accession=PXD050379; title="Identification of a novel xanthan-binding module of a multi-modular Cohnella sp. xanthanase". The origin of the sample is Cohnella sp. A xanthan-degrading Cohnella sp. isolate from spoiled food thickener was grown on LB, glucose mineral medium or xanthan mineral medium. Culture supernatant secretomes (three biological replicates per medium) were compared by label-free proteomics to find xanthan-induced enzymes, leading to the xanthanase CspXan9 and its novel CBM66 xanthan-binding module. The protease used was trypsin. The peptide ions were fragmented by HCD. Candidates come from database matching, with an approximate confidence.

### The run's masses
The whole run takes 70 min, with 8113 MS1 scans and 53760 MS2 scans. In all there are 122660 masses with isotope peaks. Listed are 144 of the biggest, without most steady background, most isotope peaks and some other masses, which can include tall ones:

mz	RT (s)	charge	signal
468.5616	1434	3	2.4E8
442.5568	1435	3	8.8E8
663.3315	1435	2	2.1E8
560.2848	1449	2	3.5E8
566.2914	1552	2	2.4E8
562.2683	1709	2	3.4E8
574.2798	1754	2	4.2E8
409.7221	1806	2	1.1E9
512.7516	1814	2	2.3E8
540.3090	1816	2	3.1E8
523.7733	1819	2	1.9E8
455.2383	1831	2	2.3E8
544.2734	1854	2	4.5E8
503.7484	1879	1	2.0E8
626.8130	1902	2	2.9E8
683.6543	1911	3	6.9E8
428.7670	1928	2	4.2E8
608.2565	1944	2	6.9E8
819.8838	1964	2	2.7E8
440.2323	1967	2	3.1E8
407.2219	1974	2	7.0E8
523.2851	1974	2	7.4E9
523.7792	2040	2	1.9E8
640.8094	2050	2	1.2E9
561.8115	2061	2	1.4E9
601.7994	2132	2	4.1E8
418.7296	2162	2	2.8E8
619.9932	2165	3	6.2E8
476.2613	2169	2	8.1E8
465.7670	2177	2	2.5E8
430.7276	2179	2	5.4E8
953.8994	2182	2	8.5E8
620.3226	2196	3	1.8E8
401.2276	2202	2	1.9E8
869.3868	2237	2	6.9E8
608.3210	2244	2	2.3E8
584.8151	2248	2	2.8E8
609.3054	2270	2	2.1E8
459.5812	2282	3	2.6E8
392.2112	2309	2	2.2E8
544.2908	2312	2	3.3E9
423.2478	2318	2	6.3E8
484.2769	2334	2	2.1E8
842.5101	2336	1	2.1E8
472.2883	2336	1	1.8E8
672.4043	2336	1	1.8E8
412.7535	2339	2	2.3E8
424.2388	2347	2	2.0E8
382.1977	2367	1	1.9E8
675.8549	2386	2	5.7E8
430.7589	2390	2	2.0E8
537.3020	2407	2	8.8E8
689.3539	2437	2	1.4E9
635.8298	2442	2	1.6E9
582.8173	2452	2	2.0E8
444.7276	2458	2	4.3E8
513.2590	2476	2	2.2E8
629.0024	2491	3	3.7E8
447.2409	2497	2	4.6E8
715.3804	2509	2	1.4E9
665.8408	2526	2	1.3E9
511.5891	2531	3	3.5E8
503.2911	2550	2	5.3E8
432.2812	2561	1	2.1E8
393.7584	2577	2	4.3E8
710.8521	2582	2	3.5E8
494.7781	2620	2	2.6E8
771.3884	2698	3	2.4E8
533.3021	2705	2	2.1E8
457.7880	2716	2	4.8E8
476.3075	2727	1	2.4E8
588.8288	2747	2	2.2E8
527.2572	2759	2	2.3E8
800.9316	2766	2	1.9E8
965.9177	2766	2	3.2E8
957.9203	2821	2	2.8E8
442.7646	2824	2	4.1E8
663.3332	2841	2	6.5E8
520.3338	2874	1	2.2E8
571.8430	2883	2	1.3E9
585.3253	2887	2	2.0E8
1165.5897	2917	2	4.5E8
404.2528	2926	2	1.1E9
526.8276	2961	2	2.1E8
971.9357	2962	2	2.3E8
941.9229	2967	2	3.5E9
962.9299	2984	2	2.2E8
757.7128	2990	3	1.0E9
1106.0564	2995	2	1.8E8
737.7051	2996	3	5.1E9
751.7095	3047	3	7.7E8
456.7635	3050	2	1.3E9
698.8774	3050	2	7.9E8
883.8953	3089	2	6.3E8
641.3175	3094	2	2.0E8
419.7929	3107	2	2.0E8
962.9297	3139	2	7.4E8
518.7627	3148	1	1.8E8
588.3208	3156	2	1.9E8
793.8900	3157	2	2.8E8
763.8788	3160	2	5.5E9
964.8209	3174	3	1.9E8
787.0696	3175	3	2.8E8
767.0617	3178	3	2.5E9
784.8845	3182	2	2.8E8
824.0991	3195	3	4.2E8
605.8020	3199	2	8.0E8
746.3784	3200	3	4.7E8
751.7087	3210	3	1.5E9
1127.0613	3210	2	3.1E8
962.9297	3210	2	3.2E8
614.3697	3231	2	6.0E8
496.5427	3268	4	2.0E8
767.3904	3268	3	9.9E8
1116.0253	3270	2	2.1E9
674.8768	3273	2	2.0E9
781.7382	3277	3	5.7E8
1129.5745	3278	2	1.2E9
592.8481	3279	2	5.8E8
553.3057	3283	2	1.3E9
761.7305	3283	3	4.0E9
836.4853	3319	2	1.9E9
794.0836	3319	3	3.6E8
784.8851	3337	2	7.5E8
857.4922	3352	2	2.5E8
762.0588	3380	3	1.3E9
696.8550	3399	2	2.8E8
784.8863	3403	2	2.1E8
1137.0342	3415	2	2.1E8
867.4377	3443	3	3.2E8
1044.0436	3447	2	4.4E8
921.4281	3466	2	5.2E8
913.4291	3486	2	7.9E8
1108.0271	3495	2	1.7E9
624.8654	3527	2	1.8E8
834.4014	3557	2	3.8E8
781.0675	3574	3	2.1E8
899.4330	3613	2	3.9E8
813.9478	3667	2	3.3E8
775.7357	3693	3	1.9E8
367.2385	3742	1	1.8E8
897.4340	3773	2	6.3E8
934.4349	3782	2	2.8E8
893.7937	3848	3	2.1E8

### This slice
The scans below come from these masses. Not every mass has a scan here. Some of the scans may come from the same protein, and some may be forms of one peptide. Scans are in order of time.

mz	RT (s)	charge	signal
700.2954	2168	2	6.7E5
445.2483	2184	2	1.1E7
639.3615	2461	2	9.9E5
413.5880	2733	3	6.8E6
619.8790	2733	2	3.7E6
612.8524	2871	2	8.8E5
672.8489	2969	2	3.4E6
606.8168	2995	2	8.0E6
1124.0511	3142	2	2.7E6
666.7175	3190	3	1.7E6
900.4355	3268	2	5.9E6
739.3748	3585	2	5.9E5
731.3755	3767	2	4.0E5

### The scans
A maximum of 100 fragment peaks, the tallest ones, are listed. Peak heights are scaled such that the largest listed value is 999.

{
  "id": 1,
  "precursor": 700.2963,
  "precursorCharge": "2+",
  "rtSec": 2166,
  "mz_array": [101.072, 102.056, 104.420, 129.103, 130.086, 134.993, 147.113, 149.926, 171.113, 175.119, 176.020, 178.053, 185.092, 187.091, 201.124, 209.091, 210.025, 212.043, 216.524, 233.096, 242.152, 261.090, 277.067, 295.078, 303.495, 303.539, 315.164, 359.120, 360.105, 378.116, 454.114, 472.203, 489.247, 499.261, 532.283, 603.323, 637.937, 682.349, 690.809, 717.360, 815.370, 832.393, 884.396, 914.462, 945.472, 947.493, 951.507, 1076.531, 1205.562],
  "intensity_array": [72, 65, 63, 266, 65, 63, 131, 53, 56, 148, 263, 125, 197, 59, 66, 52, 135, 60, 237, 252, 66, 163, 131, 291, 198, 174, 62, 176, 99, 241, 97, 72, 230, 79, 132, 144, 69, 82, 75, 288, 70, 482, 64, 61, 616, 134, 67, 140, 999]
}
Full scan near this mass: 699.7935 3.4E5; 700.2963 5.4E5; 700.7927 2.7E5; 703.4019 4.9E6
Peaks accounted for: none
ID: no peptide assigned

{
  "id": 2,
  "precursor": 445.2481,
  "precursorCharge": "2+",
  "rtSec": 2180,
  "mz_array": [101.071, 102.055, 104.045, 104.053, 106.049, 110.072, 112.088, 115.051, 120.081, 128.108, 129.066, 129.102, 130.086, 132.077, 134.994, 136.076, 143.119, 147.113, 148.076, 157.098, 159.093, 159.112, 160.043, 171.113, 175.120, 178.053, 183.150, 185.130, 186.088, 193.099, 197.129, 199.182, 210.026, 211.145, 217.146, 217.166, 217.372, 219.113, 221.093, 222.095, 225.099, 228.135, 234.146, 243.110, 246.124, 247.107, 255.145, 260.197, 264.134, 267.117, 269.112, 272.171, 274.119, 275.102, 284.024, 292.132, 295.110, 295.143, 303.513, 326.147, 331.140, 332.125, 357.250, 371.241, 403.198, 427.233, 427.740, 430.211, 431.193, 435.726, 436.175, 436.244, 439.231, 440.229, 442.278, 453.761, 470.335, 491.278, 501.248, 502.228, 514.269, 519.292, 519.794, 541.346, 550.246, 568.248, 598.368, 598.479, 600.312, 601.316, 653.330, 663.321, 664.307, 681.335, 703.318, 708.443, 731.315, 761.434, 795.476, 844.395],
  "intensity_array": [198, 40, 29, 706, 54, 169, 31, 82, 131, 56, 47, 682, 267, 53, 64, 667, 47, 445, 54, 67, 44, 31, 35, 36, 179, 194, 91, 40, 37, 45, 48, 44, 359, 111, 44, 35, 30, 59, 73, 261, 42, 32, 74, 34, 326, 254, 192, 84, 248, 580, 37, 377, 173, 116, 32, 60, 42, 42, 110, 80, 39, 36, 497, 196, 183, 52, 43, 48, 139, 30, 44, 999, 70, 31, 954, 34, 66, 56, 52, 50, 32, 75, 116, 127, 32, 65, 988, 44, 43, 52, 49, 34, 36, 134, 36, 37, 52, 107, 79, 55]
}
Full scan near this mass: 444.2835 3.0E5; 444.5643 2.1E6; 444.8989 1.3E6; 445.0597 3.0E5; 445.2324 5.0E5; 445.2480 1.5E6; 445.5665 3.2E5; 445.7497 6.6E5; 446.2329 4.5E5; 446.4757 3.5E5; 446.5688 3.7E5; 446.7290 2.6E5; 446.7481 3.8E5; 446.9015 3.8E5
Peaks accounted for: 101.071 a1, 112.088 imm. R-NH3, 129.102 int GV-CO, 136.076 imm. Y, 143.119 int VA-CO, 157.098 int GV, 171.113 int VA, 175.120 y1, 193.099 int YG-CO, 197.129 int VP, 221.093 int YG, 228.135 int GVA, 255.145 y2-NH3, 264.134 a2, 272.171 y2, 274.119 b2-H2O, 275.102 b2-NH3, 292.132 b2, 331.140 b3-H2O, 332.125 b3-NH3, 371.241 y3, 430.211 b4-H2O, 431.193 b4-NH3, 436.244 p-H2O++, 442.278 y4, 501.248 b5-H2O, 502.228 b5-NH3, 541.346 y5, 598.368 y6, 600.312 b6-H2O, 761.434 y7
ID: QYGVAVPR
Confidence in the match: 0.99
Protein: Succinate--CoA ligase [ADP-forming] subunit beta (sucC, A0ABT6THP0, Cohnella hashimotonis)
Probable second peptide in the scan: MYGGQSTHIPLK [z=3] - 147.113 y1, 260.197 y2, 295.110 b2, 357.250 y3, 470.335 y4, 708.443 y6, 795.476 y7

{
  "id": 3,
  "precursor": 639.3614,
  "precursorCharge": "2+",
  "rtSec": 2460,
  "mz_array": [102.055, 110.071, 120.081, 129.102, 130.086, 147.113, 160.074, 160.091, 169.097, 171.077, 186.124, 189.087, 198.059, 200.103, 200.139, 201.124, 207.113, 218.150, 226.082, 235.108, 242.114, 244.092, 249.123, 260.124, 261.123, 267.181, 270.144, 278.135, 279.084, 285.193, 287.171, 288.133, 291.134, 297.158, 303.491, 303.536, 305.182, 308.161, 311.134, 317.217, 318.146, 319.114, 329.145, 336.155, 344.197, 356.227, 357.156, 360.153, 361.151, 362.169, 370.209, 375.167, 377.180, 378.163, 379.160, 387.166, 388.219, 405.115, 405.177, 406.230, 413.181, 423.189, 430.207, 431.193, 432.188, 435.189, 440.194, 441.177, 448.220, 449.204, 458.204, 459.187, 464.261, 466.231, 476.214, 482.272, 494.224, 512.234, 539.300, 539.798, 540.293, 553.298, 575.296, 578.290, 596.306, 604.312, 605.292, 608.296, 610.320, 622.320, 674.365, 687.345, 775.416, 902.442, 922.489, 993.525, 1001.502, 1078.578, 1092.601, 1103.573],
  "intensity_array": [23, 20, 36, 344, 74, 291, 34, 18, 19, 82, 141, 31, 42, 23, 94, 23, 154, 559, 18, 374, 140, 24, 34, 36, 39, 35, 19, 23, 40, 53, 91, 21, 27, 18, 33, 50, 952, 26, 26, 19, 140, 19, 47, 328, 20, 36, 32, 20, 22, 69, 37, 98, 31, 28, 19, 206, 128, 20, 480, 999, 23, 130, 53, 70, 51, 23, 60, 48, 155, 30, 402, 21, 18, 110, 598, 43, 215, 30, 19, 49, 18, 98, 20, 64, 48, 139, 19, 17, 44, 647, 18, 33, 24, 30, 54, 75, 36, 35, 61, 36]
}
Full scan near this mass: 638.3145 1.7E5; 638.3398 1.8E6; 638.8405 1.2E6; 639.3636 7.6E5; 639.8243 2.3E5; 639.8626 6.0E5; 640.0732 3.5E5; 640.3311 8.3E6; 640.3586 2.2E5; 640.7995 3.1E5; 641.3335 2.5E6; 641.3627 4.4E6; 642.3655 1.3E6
Peaks accounted for: none
ID: unidentified

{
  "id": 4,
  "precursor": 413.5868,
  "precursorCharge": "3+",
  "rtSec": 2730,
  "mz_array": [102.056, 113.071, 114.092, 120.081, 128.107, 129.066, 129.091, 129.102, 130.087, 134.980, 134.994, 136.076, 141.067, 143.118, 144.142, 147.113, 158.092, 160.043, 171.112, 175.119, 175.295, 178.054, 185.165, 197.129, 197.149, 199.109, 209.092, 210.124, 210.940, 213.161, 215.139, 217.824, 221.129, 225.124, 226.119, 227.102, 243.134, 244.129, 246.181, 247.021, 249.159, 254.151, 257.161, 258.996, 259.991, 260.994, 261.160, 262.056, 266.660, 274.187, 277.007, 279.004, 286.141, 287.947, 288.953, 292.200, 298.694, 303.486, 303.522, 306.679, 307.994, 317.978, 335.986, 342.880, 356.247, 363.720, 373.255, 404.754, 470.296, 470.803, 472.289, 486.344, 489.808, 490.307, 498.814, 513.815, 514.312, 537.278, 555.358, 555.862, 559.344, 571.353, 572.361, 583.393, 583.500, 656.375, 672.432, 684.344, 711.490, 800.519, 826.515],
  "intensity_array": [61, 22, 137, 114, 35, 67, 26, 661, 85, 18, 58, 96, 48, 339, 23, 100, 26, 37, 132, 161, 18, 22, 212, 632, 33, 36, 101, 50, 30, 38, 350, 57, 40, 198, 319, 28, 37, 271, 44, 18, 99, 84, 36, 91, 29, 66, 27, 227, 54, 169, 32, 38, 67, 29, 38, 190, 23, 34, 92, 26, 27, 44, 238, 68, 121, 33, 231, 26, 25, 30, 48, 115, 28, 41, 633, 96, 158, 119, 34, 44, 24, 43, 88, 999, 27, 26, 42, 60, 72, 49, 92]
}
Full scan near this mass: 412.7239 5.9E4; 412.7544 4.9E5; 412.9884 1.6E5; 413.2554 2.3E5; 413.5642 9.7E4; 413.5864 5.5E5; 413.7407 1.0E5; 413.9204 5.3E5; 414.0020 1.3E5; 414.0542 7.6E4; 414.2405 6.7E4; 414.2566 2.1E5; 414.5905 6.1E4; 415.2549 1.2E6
Peaks accounted for: 102.056 a1, 158.092 y1-NH3, 175.119 y1, 215.139 a2, 225.124 b2-H2O, 243.134 b2, 257.161 y2-NH3, 274.187 y2, 286.141 int GLD, 292.200 y5++, 356.247 y6++, 373.255 y3, 404.754 y7-H2O++, 486.344 y4, 489.808 y9-H2O++, 498.814 y9++, 555.358 y10++, 555.862 y10++ iso1, 583.393 y5, 711.490 y6, 826.515 y7
ID: ELGLDKPLVVR
Confidence in the match: 0.99
Protein: Succinate--CoA ligase [ADP-forming] subunit beta (sucC, A0ABT6THP0, Cohnella hashimotonis)

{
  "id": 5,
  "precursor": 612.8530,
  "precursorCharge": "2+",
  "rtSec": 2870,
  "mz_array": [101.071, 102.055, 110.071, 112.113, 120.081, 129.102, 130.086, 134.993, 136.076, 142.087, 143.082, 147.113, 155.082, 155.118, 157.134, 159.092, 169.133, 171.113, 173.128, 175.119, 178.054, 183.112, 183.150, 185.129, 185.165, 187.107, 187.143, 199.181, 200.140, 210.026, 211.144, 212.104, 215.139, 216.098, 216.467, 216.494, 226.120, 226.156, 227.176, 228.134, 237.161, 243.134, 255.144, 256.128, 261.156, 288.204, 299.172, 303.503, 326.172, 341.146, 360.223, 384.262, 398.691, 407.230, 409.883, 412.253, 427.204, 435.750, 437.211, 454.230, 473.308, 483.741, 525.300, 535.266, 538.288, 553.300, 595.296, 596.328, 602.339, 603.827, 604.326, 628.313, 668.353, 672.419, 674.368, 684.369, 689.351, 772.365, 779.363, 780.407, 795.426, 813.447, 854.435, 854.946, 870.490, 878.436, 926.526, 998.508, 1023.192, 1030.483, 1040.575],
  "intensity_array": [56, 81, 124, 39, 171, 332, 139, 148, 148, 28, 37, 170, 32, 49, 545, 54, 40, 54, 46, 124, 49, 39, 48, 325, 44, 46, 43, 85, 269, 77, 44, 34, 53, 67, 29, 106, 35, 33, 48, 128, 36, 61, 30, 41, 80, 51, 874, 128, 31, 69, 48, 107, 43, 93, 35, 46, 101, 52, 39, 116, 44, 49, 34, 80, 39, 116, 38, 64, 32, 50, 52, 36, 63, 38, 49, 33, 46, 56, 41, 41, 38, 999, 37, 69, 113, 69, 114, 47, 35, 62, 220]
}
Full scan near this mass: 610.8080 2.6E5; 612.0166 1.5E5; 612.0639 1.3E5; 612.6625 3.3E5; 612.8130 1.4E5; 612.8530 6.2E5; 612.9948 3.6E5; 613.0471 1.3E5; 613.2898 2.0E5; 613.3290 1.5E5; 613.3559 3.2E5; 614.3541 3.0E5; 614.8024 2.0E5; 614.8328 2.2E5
Peaks accounted for: 102.055 imm. E, 129.102 y1-H2O, 130.086 y1-NH3, 147.113 y1, 157.134 a2, 183.150 int IP-CO, 185.129 b2, 200.140 int IN-CO, 211.144 int IP, 212.104 int PN, 215.139 int EL-CO, 228.134 int IN, 243.134 int EL, 261.156 y2, 299.172 b3, 341.146 int PNE, 360.223 y3, 384.262 a4, 407.230 y7++, 412.253 b4, 454.230 int IPNE, 473.308 y4, 553.300 int PNELV, 795.426 y7-H2O, 813.447 y7, 926.526 y8, 1040.575 y9
ID: AINIPNELVNK
Confidence in the match: 0.99
Protein: Succinate--CoA ligase [ADP-forming] subunit beta (sucC, A0ABT6THP0, Cohnella hashimotonis)

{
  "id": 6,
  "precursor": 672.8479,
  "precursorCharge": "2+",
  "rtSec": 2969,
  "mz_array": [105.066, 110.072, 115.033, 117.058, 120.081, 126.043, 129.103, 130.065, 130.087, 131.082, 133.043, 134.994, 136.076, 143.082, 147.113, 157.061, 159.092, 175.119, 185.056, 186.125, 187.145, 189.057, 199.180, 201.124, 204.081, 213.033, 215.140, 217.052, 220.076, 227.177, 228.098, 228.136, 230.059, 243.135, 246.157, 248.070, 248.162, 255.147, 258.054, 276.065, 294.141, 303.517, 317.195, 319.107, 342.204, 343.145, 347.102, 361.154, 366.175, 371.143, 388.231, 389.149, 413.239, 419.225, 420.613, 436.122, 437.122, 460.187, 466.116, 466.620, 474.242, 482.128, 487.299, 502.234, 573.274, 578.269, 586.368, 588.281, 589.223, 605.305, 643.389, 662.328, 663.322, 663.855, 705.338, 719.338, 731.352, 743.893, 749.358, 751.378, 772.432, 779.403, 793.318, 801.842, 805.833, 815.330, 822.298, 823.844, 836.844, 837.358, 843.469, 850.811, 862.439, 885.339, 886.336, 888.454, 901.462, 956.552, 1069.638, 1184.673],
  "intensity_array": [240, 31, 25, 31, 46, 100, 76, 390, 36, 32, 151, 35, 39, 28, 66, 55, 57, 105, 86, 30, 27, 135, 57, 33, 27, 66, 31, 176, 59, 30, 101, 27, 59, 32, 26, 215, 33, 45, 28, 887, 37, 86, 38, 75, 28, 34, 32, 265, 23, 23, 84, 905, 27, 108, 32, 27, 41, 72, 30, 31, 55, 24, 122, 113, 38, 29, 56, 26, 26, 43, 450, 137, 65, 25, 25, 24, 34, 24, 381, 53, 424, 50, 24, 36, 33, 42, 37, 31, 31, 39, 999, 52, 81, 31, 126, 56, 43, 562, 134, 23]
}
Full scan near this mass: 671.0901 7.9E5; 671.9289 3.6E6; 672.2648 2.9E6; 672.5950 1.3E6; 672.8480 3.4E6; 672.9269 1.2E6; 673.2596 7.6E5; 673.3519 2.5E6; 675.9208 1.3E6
Peaks accounted for: 133.043 a1, 143.082 int AA, 175.119 y1, 199.180 int II-CO, 227.177 int II, 246.157 y2, 248.070 a2, 258.054 b2-H2O, 276.065 b2, 317.195 y3, 342.204 int DII, 361.154 a3, 371.143 b3-H2O, 388.231 y4, 389.149 b3, 413.239 int DIIA, 474.242 a4, 487.299 y5, 502.234 b4, 573.274 b5, 586.368 y6, 643.389 y7, 772.432 y8, 843.469 y9, 956.552 y10, 1069.638 y11, 1184.673 y12
ID: C[Carbamidomethyl]DIIAEGVVAAAR
Confidence in the match: 0.90
Protein: Succinate--CoA ligase [ADP-forming] subunit beta (sucC, A0ABT6THP0, Cohnella hashimotonis)

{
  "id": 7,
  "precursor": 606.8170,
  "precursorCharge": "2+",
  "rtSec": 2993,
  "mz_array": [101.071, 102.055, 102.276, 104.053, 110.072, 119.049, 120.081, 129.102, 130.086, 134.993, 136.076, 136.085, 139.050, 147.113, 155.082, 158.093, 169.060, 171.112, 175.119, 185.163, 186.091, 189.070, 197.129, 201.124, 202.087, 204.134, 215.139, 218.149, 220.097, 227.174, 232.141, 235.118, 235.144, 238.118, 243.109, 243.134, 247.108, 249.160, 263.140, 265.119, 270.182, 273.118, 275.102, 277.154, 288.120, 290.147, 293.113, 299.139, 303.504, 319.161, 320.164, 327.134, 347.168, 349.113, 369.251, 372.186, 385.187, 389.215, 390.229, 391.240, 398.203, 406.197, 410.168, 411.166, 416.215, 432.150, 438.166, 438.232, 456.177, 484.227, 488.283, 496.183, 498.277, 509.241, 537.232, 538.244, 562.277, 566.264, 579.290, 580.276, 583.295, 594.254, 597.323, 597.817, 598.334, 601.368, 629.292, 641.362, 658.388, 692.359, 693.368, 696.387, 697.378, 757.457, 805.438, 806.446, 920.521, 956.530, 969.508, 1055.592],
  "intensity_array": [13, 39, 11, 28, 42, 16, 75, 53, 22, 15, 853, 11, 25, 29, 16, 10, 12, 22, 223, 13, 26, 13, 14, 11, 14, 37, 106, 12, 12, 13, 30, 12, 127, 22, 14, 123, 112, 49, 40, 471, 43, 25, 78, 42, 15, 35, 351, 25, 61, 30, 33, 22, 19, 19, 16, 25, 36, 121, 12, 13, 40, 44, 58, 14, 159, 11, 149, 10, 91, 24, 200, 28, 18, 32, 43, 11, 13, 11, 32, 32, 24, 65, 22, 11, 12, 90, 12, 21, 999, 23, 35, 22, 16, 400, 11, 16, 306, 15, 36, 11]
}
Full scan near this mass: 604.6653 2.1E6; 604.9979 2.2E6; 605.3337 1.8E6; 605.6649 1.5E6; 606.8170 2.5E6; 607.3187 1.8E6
Peaks accounted for: 102.055 a1, 136.076 imm. Y, 158.093 y1-NH3, 171.112 int GL, 175.119 y1, 235.144 int YV-CO, 263.140 int YV, 265.119 a2, 270.182 int VGL, 273.118 y2-NH3, 275.102 b2-H2O, 290.147 y2, 293.113 b2, 299.139 int YY-CO, 320.164 int YVG, 327.134 int YY, 369.251 int VGLV, 372.186 y3-NH3, 389.215 y3, 438.166 b3-H2O, 456.177 b3, 488.283 y4, 537.232 b4-H2O, 594.254 b5-H2O, 597.817 p-H2O++, 601.368 y5, 641.362 y6-NH3, 658.388 y6, 757.457 y7, 920.521 y8
ID: EYYVGLVVDR
Confidence in the match: 0.99
Protein: Succinate--CoA ligase [ADP-forming] subunit beta (sucC, A0ABT6THP0, Cohnella hashimotonis)

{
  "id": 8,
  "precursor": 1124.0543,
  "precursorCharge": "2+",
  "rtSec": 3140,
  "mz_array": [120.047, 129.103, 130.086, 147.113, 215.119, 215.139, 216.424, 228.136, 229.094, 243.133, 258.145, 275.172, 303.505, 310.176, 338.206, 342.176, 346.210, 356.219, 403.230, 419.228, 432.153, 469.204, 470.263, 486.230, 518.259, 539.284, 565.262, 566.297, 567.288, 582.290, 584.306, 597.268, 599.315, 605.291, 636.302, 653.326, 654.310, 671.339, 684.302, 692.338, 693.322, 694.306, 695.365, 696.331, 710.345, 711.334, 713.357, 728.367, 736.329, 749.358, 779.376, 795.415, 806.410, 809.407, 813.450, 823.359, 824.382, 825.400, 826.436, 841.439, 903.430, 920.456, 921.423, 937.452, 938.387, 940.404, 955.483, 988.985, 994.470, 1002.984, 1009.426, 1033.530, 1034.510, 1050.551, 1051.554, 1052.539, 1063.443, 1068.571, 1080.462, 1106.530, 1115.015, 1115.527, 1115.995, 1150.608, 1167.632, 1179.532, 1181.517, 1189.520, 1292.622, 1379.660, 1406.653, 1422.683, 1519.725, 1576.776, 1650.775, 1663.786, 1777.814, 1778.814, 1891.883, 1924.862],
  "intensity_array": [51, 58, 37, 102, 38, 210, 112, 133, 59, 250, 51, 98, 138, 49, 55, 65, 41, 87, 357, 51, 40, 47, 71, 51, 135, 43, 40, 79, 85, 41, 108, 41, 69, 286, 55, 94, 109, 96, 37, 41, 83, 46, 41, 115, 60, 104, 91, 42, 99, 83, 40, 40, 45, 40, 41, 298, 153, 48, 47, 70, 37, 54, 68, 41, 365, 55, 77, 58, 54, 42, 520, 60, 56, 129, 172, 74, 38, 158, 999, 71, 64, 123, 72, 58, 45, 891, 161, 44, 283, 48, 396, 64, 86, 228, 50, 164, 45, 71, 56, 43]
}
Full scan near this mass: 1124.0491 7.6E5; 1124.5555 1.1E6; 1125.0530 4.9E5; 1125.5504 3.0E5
Peaks accounted for: 129.103 y1-H2O, 130.086 y1-NH3, 147.113 y1, 215.139 a2, 228.136 int LN, 229.094 int NN, 243.133 b2, 258.145 y2-NH3, 275.172 y2, 338.206 b3-H2O, 342.176 int LNN, 346.210 y3, 356.219 b3, 403.230 y4, 470.263 b4, 518.259 y5, 566.297 b5-H2O, 567.288 b5-NH3, 584.306 b5, 605.291 y6, 653.326 b6-H2O, 654.310 b6-NH3, 671.339 b6, 710.345 b7-H2O, 711.334 b7-NH3, 728.367 b7, 736.329 y7, 813.450 a8, 823.359 y8, 841.439 b8, 937.452 y19-H2O++, 938.387 y9, 955.483 b9, 994.470 y20-NH3++, 1002.984 y20++, 1009.426 y10, 1050.551 b10-H2O, 1051.554 b10-NH3, 1063.443 y11-NH3, 1068.571 b10, 1080.462 y11, 1115.527 p-NH3++, 1150.608 b11-NH3, 1167.632 b11, 1179.532 y12, 1292.622 y13, 1406.653 y14, 1519.725 y15, 1576.776 y16, 1663.786 y17, 1777.814 y18, 1778.814 y18 iso1, 1891.883 y19
ID: EILNNSGLNIVAADSMSDGAQK
Confidence in the match: 0.99
Protein: Succinate--CoA ligase [ADP-forming] subunit beta (sucC, A0ABT6THP0, Cohnella hashimotonis)

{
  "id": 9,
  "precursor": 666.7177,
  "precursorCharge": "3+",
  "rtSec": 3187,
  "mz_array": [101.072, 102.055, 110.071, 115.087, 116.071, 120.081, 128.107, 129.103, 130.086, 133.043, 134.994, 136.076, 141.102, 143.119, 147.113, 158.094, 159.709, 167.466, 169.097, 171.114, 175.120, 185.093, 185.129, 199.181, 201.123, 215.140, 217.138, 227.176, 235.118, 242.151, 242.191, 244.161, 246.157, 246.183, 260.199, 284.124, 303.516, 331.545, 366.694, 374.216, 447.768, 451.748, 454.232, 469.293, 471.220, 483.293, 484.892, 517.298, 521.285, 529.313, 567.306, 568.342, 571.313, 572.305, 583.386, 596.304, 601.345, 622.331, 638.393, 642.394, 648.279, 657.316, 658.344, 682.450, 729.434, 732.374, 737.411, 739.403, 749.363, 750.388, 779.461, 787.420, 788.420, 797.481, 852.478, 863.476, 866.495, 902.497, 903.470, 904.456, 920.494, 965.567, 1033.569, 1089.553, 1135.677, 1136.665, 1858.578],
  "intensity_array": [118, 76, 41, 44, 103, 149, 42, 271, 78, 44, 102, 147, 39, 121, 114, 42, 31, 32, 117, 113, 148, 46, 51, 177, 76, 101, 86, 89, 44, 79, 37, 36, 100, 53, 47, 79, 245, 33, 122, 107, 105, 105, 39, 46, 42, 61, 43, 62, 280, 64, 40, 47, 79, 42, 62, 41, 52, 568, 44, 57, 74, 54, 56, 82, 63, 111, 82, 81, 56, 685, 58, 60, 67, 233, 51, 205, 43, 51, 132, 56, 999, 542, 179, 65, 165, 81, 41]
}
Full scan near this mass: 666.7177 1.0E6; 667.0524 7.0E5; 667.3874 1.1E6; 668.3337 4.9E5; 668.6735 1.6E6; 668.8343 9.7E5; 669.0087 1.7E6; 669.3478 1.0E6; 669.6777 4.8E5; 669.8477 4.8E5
Peaks accounted for: 101.072 imm. Q, 102.055 imm. E, 120.081 imm. F, 141.102 int PA-CO, 143.119 int IG-CO, 158.094 y1-NH3, 169.097 int PA, 171.114 int IG, 175.120 y1, 185.129 int AI, 199.181 a2, 227.176 b2, 242.151 int LQ, 246.157 y2, 284.124 int DPA, 366.694 y6-H2O++, 374.216 y3, 447.768 b8++, 451.748 y8-H2O++, 483.293 b9++, 517.298 y9++, 521.285 y4, 568.342 b11++, 583.386 b5, 601.345 y11++, 622.331 y5, 682.450 b6, 732.374 y6-H2O, 750.388 y6, 779.461 b7-H2O, 797.481 b7, 863.476 y7, 902.497 y8-H2O, 903.470 y8-NH3, 920.494 y8, 965.567 b9, 1033.569 y9, 1135.677 b11
ID: IIKEVVDPAIGLQTFQAR
Confidence in the match: 0.99
Protein: Succinate--CoA ligase [ADP-forming] subunit beta (sucC, A0ABT6THP0, Cohnella hashimotonis)

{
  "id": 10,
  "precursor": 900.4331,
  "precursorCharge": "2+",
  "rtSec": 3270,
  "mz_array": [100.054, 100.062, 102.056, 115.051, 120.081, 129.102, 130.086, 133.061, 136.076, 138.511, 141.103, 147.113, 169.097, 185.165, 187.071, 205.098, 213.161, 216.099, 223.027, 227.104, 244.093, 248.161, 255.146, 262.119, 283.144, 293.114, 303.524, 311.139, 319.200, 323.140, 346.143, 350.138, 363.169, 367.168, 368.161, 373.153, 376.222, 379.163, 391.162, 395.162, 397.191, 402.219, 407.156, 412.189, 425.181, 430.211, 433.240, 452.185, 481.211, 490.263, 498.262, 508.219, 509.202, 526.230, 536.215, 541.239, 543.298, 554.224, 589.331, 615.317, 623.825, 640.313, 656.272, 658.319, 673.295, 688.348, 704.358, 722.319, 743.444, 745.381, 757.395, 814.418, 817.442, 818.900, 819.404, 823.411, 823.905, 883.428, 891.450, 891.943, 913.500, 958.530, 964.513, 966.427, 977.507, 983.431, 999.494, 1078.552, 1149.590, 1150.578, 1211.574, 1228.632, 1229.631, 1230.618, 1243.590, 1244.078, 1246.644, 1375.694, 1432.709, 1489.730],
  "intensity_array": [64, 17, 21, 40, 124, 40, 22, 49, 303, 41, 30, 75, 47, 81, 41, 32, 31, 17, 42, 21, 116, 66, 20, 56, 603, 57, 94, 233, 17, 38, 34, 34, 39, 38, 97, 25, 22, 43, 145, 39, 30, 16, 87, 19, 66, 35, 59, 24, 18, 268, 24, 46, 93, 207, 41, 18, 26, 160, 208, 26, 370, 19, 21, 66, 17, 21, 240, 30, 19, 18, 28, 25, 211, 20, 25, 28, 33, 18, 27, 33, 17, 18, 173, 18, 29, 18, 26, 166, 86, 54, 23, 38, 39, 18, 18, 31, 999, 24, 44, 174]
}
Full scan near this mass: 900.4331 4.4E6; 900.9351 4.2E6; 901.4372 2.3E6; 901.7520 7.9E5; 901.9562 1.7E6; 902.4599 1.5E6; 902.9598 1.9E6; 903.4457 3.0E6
Peaks accounted for: 102.056 imm. E, 115.051 int GG, 120.081 imm. F, 129.102 y1-H2O, 130.086 y1-NH3, 136.076 imm. Y, 141.103 int PA-CO, 147.113 y1, 169.097 int PA, 187.071 int GE, 205.098 int FG, 227.104 int EP, 244.093 int GGE, 248.161 y2, 262.119 int NF, 283.144 a2, 311.139 b2, 319.200 y3, 368.161 b3, 376.222 y4, 391.162 int FGGE, 425.181 b4, 430.211 int PANF, 433.240 y5, 490.263 y6, 526.230 a5, 536.215 b5-H2O, 554.224 b5, 589.331 y7, 615.317 y13-NH3++, 623.825 y13++, 658.319 int PANFLD, 688.348 y14++, 704.358 y8, 722.319 b7, 817.442 y9, 818.900 y17++, 819.404 y17++ iso1, 964.513 y10, 983.431 b9, 1078.552 y11, 1149.590 y12, 1228.632 y13-H2O, 1229.631 y13-H2O iso1, 1246.644 y13, 1375.694 y14, 1432.709 y15, 1489.730 y16
ID: YFGGEPANFLDVGGGATK
Confidence in the match: 0.99
Protein: Succinate--CoA ligase [ADP-forming] subunit beta (sucC, A0ABT6THP0, Cohnella hashimotonis)

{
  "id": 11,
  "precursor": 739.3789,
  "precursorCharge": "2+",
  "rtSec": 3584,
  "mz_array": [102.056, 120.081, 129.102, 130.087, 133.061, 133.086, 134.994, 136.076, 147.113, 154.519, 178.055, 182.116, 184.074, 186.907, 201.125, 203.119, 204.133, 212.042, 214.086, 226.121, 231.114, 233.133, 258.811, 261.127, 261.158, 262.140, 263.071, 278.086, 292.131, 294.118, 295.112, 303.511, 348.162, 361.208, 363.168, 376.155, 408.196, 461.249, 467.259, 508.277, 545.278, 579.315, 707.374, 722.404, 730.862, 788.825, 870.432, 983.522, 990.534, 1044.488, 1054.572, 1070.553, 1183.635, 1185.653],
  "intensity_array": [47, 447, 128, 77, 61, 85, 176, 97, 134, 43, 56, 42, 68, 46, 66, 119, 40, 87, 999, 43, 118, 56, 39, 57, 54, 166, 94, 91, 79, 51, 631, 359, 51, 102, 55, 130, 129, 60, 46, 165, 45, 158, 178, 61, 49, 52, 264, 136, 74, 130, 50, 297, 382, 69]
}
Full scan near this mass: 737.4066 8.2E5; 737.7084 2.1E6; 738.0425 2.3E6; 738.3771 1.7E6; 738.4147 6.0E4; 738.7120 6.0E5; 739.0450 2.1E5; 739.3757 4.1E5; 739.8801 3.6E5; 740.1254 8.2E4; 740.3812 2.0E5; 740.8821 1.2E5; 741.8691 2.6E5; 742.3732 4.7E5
Peaks accounted for: 120.081 imm. F, 129.102 y1-H2O, 130.087 y1-NH3, 136.076 imm. Y, 147.113 y1, 201.125 int LS, 231.114 b2-CH4SO, 233.133 int M[Oxidation]L-CO, 261.127 int M[Oxidation]L, 262.140 y2, 292.131 int YQ, 295.112 b2, 348.162 int M[Oxidation]LS, 361.208 y3, 363.168 int YQA, 408.196 b3, 508.277 y4, 579.315 y5, 707.374 y6, 730.862 p-NH3++, 870.432 y7, 983.522 y8, 1070.553 y9, 1183.635 y10
ID: FM[Oxidation]LSLYQAFVDK
Confidence in the match: 0.99
Protein: Succinate--CoA ligase [ADP-forming] subunit beta (sucC, A0ABT6THP0, Cohnella hashimotonis)

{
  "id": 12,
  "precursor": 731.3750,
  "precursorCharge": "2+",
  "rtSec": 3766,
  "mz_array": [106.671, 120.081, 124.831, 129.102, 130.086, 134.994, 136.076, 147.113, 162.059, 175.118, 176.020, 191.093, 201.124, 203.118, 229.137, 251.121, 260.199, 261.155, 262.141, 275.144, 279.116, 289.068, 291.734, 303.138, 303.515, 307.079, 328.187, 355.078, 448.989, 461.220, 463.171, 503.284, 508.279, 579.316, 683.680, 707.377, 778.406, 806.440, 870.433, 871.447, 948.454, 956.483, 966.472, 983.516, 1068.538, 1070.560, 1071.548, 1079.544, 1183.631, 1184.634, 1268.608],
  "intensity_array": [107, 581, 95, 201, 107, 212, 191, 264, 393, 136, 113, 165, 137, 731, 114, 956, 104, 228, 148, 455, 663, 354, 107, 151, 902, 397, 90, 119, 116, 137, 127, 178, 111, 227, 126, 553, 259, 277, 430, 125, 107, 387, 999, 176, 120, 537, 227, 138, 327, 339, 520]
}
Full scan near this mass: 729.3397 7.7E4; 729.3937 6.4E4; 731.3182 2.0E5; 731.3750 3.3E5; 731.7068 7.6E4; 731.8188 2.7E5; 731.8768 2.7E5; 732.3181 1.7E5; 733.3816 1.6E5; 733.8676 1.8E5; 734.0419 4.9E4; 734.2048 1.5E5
Against scan 11, the neutral mass is about 16.01 Da lighter. Shared peaks include that scan's y2, y4, y5, y6, y7, y8, y9 and y10.
Peaks accounted for: 120.081 imm. F, 129.102 y1-H2O, 130.086 y1-NH3, 136.076 imm. Y, 147.113 y1, 251.121 a2, 262.141 y2, 279.116 b2, 461.220 b4-H2O, 508.279 y4, 579.316 y5, 707.377 y6, 870.433 y7, 983.516 y8, 1070.560 y9, 1183.631 y10, 1184.634 y10 iso1
ID: FMLSLYQAFVDK
Confidence in the match: 0.99
Protein: Succinate--CoA ligase [ADP-forming] subunit beta (sucC, A0ABT6THP0, Cohnella hashimotonis)

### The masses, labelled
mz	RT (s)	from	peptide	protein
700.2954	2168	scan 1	unknown	-
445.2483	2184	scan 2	QYGVAVPR	sucC
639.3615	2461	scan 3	unknown	-
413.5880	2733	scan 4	ELGLDKPLVVR	sucC
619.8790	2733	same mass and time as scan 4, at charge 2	ELGLDKPLVVR	sucC
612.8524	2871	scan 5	AINIPNELVNK	sucC
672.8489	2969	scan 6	C[Carbamidomethyl]DIIAEGVVAAAR	sucC
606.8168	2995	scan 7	EYYVGLVVDR	sucC
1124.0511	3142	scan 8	EILNNSGLNIVAADSMSDGAQK	sucC
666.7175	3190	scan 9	IIKEVVDPAIGLQTFQAR	sucC
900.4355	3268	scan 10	YFGGEPANFLDVGGGATK	sucC
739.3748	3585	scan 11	FM[Oxidation]LSLYQAFVDK	sucC
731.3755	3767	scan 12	FMLSLYQAFVDK	sucC

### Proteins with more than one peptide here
- Scans 2, 4, 5, 6, 7, 8, 9, 10, 11 and 12: 9 peptides of Succinate--CoA ligase [ADP-forming] subunit beta (sucC, A0ABT6THP0, Cohnella hashimotonis). These scans cover residues 14-21, 107-116, 144-161, 166-176, 180-191, 278-295, 325-348 and 359-380 of its 386 residues.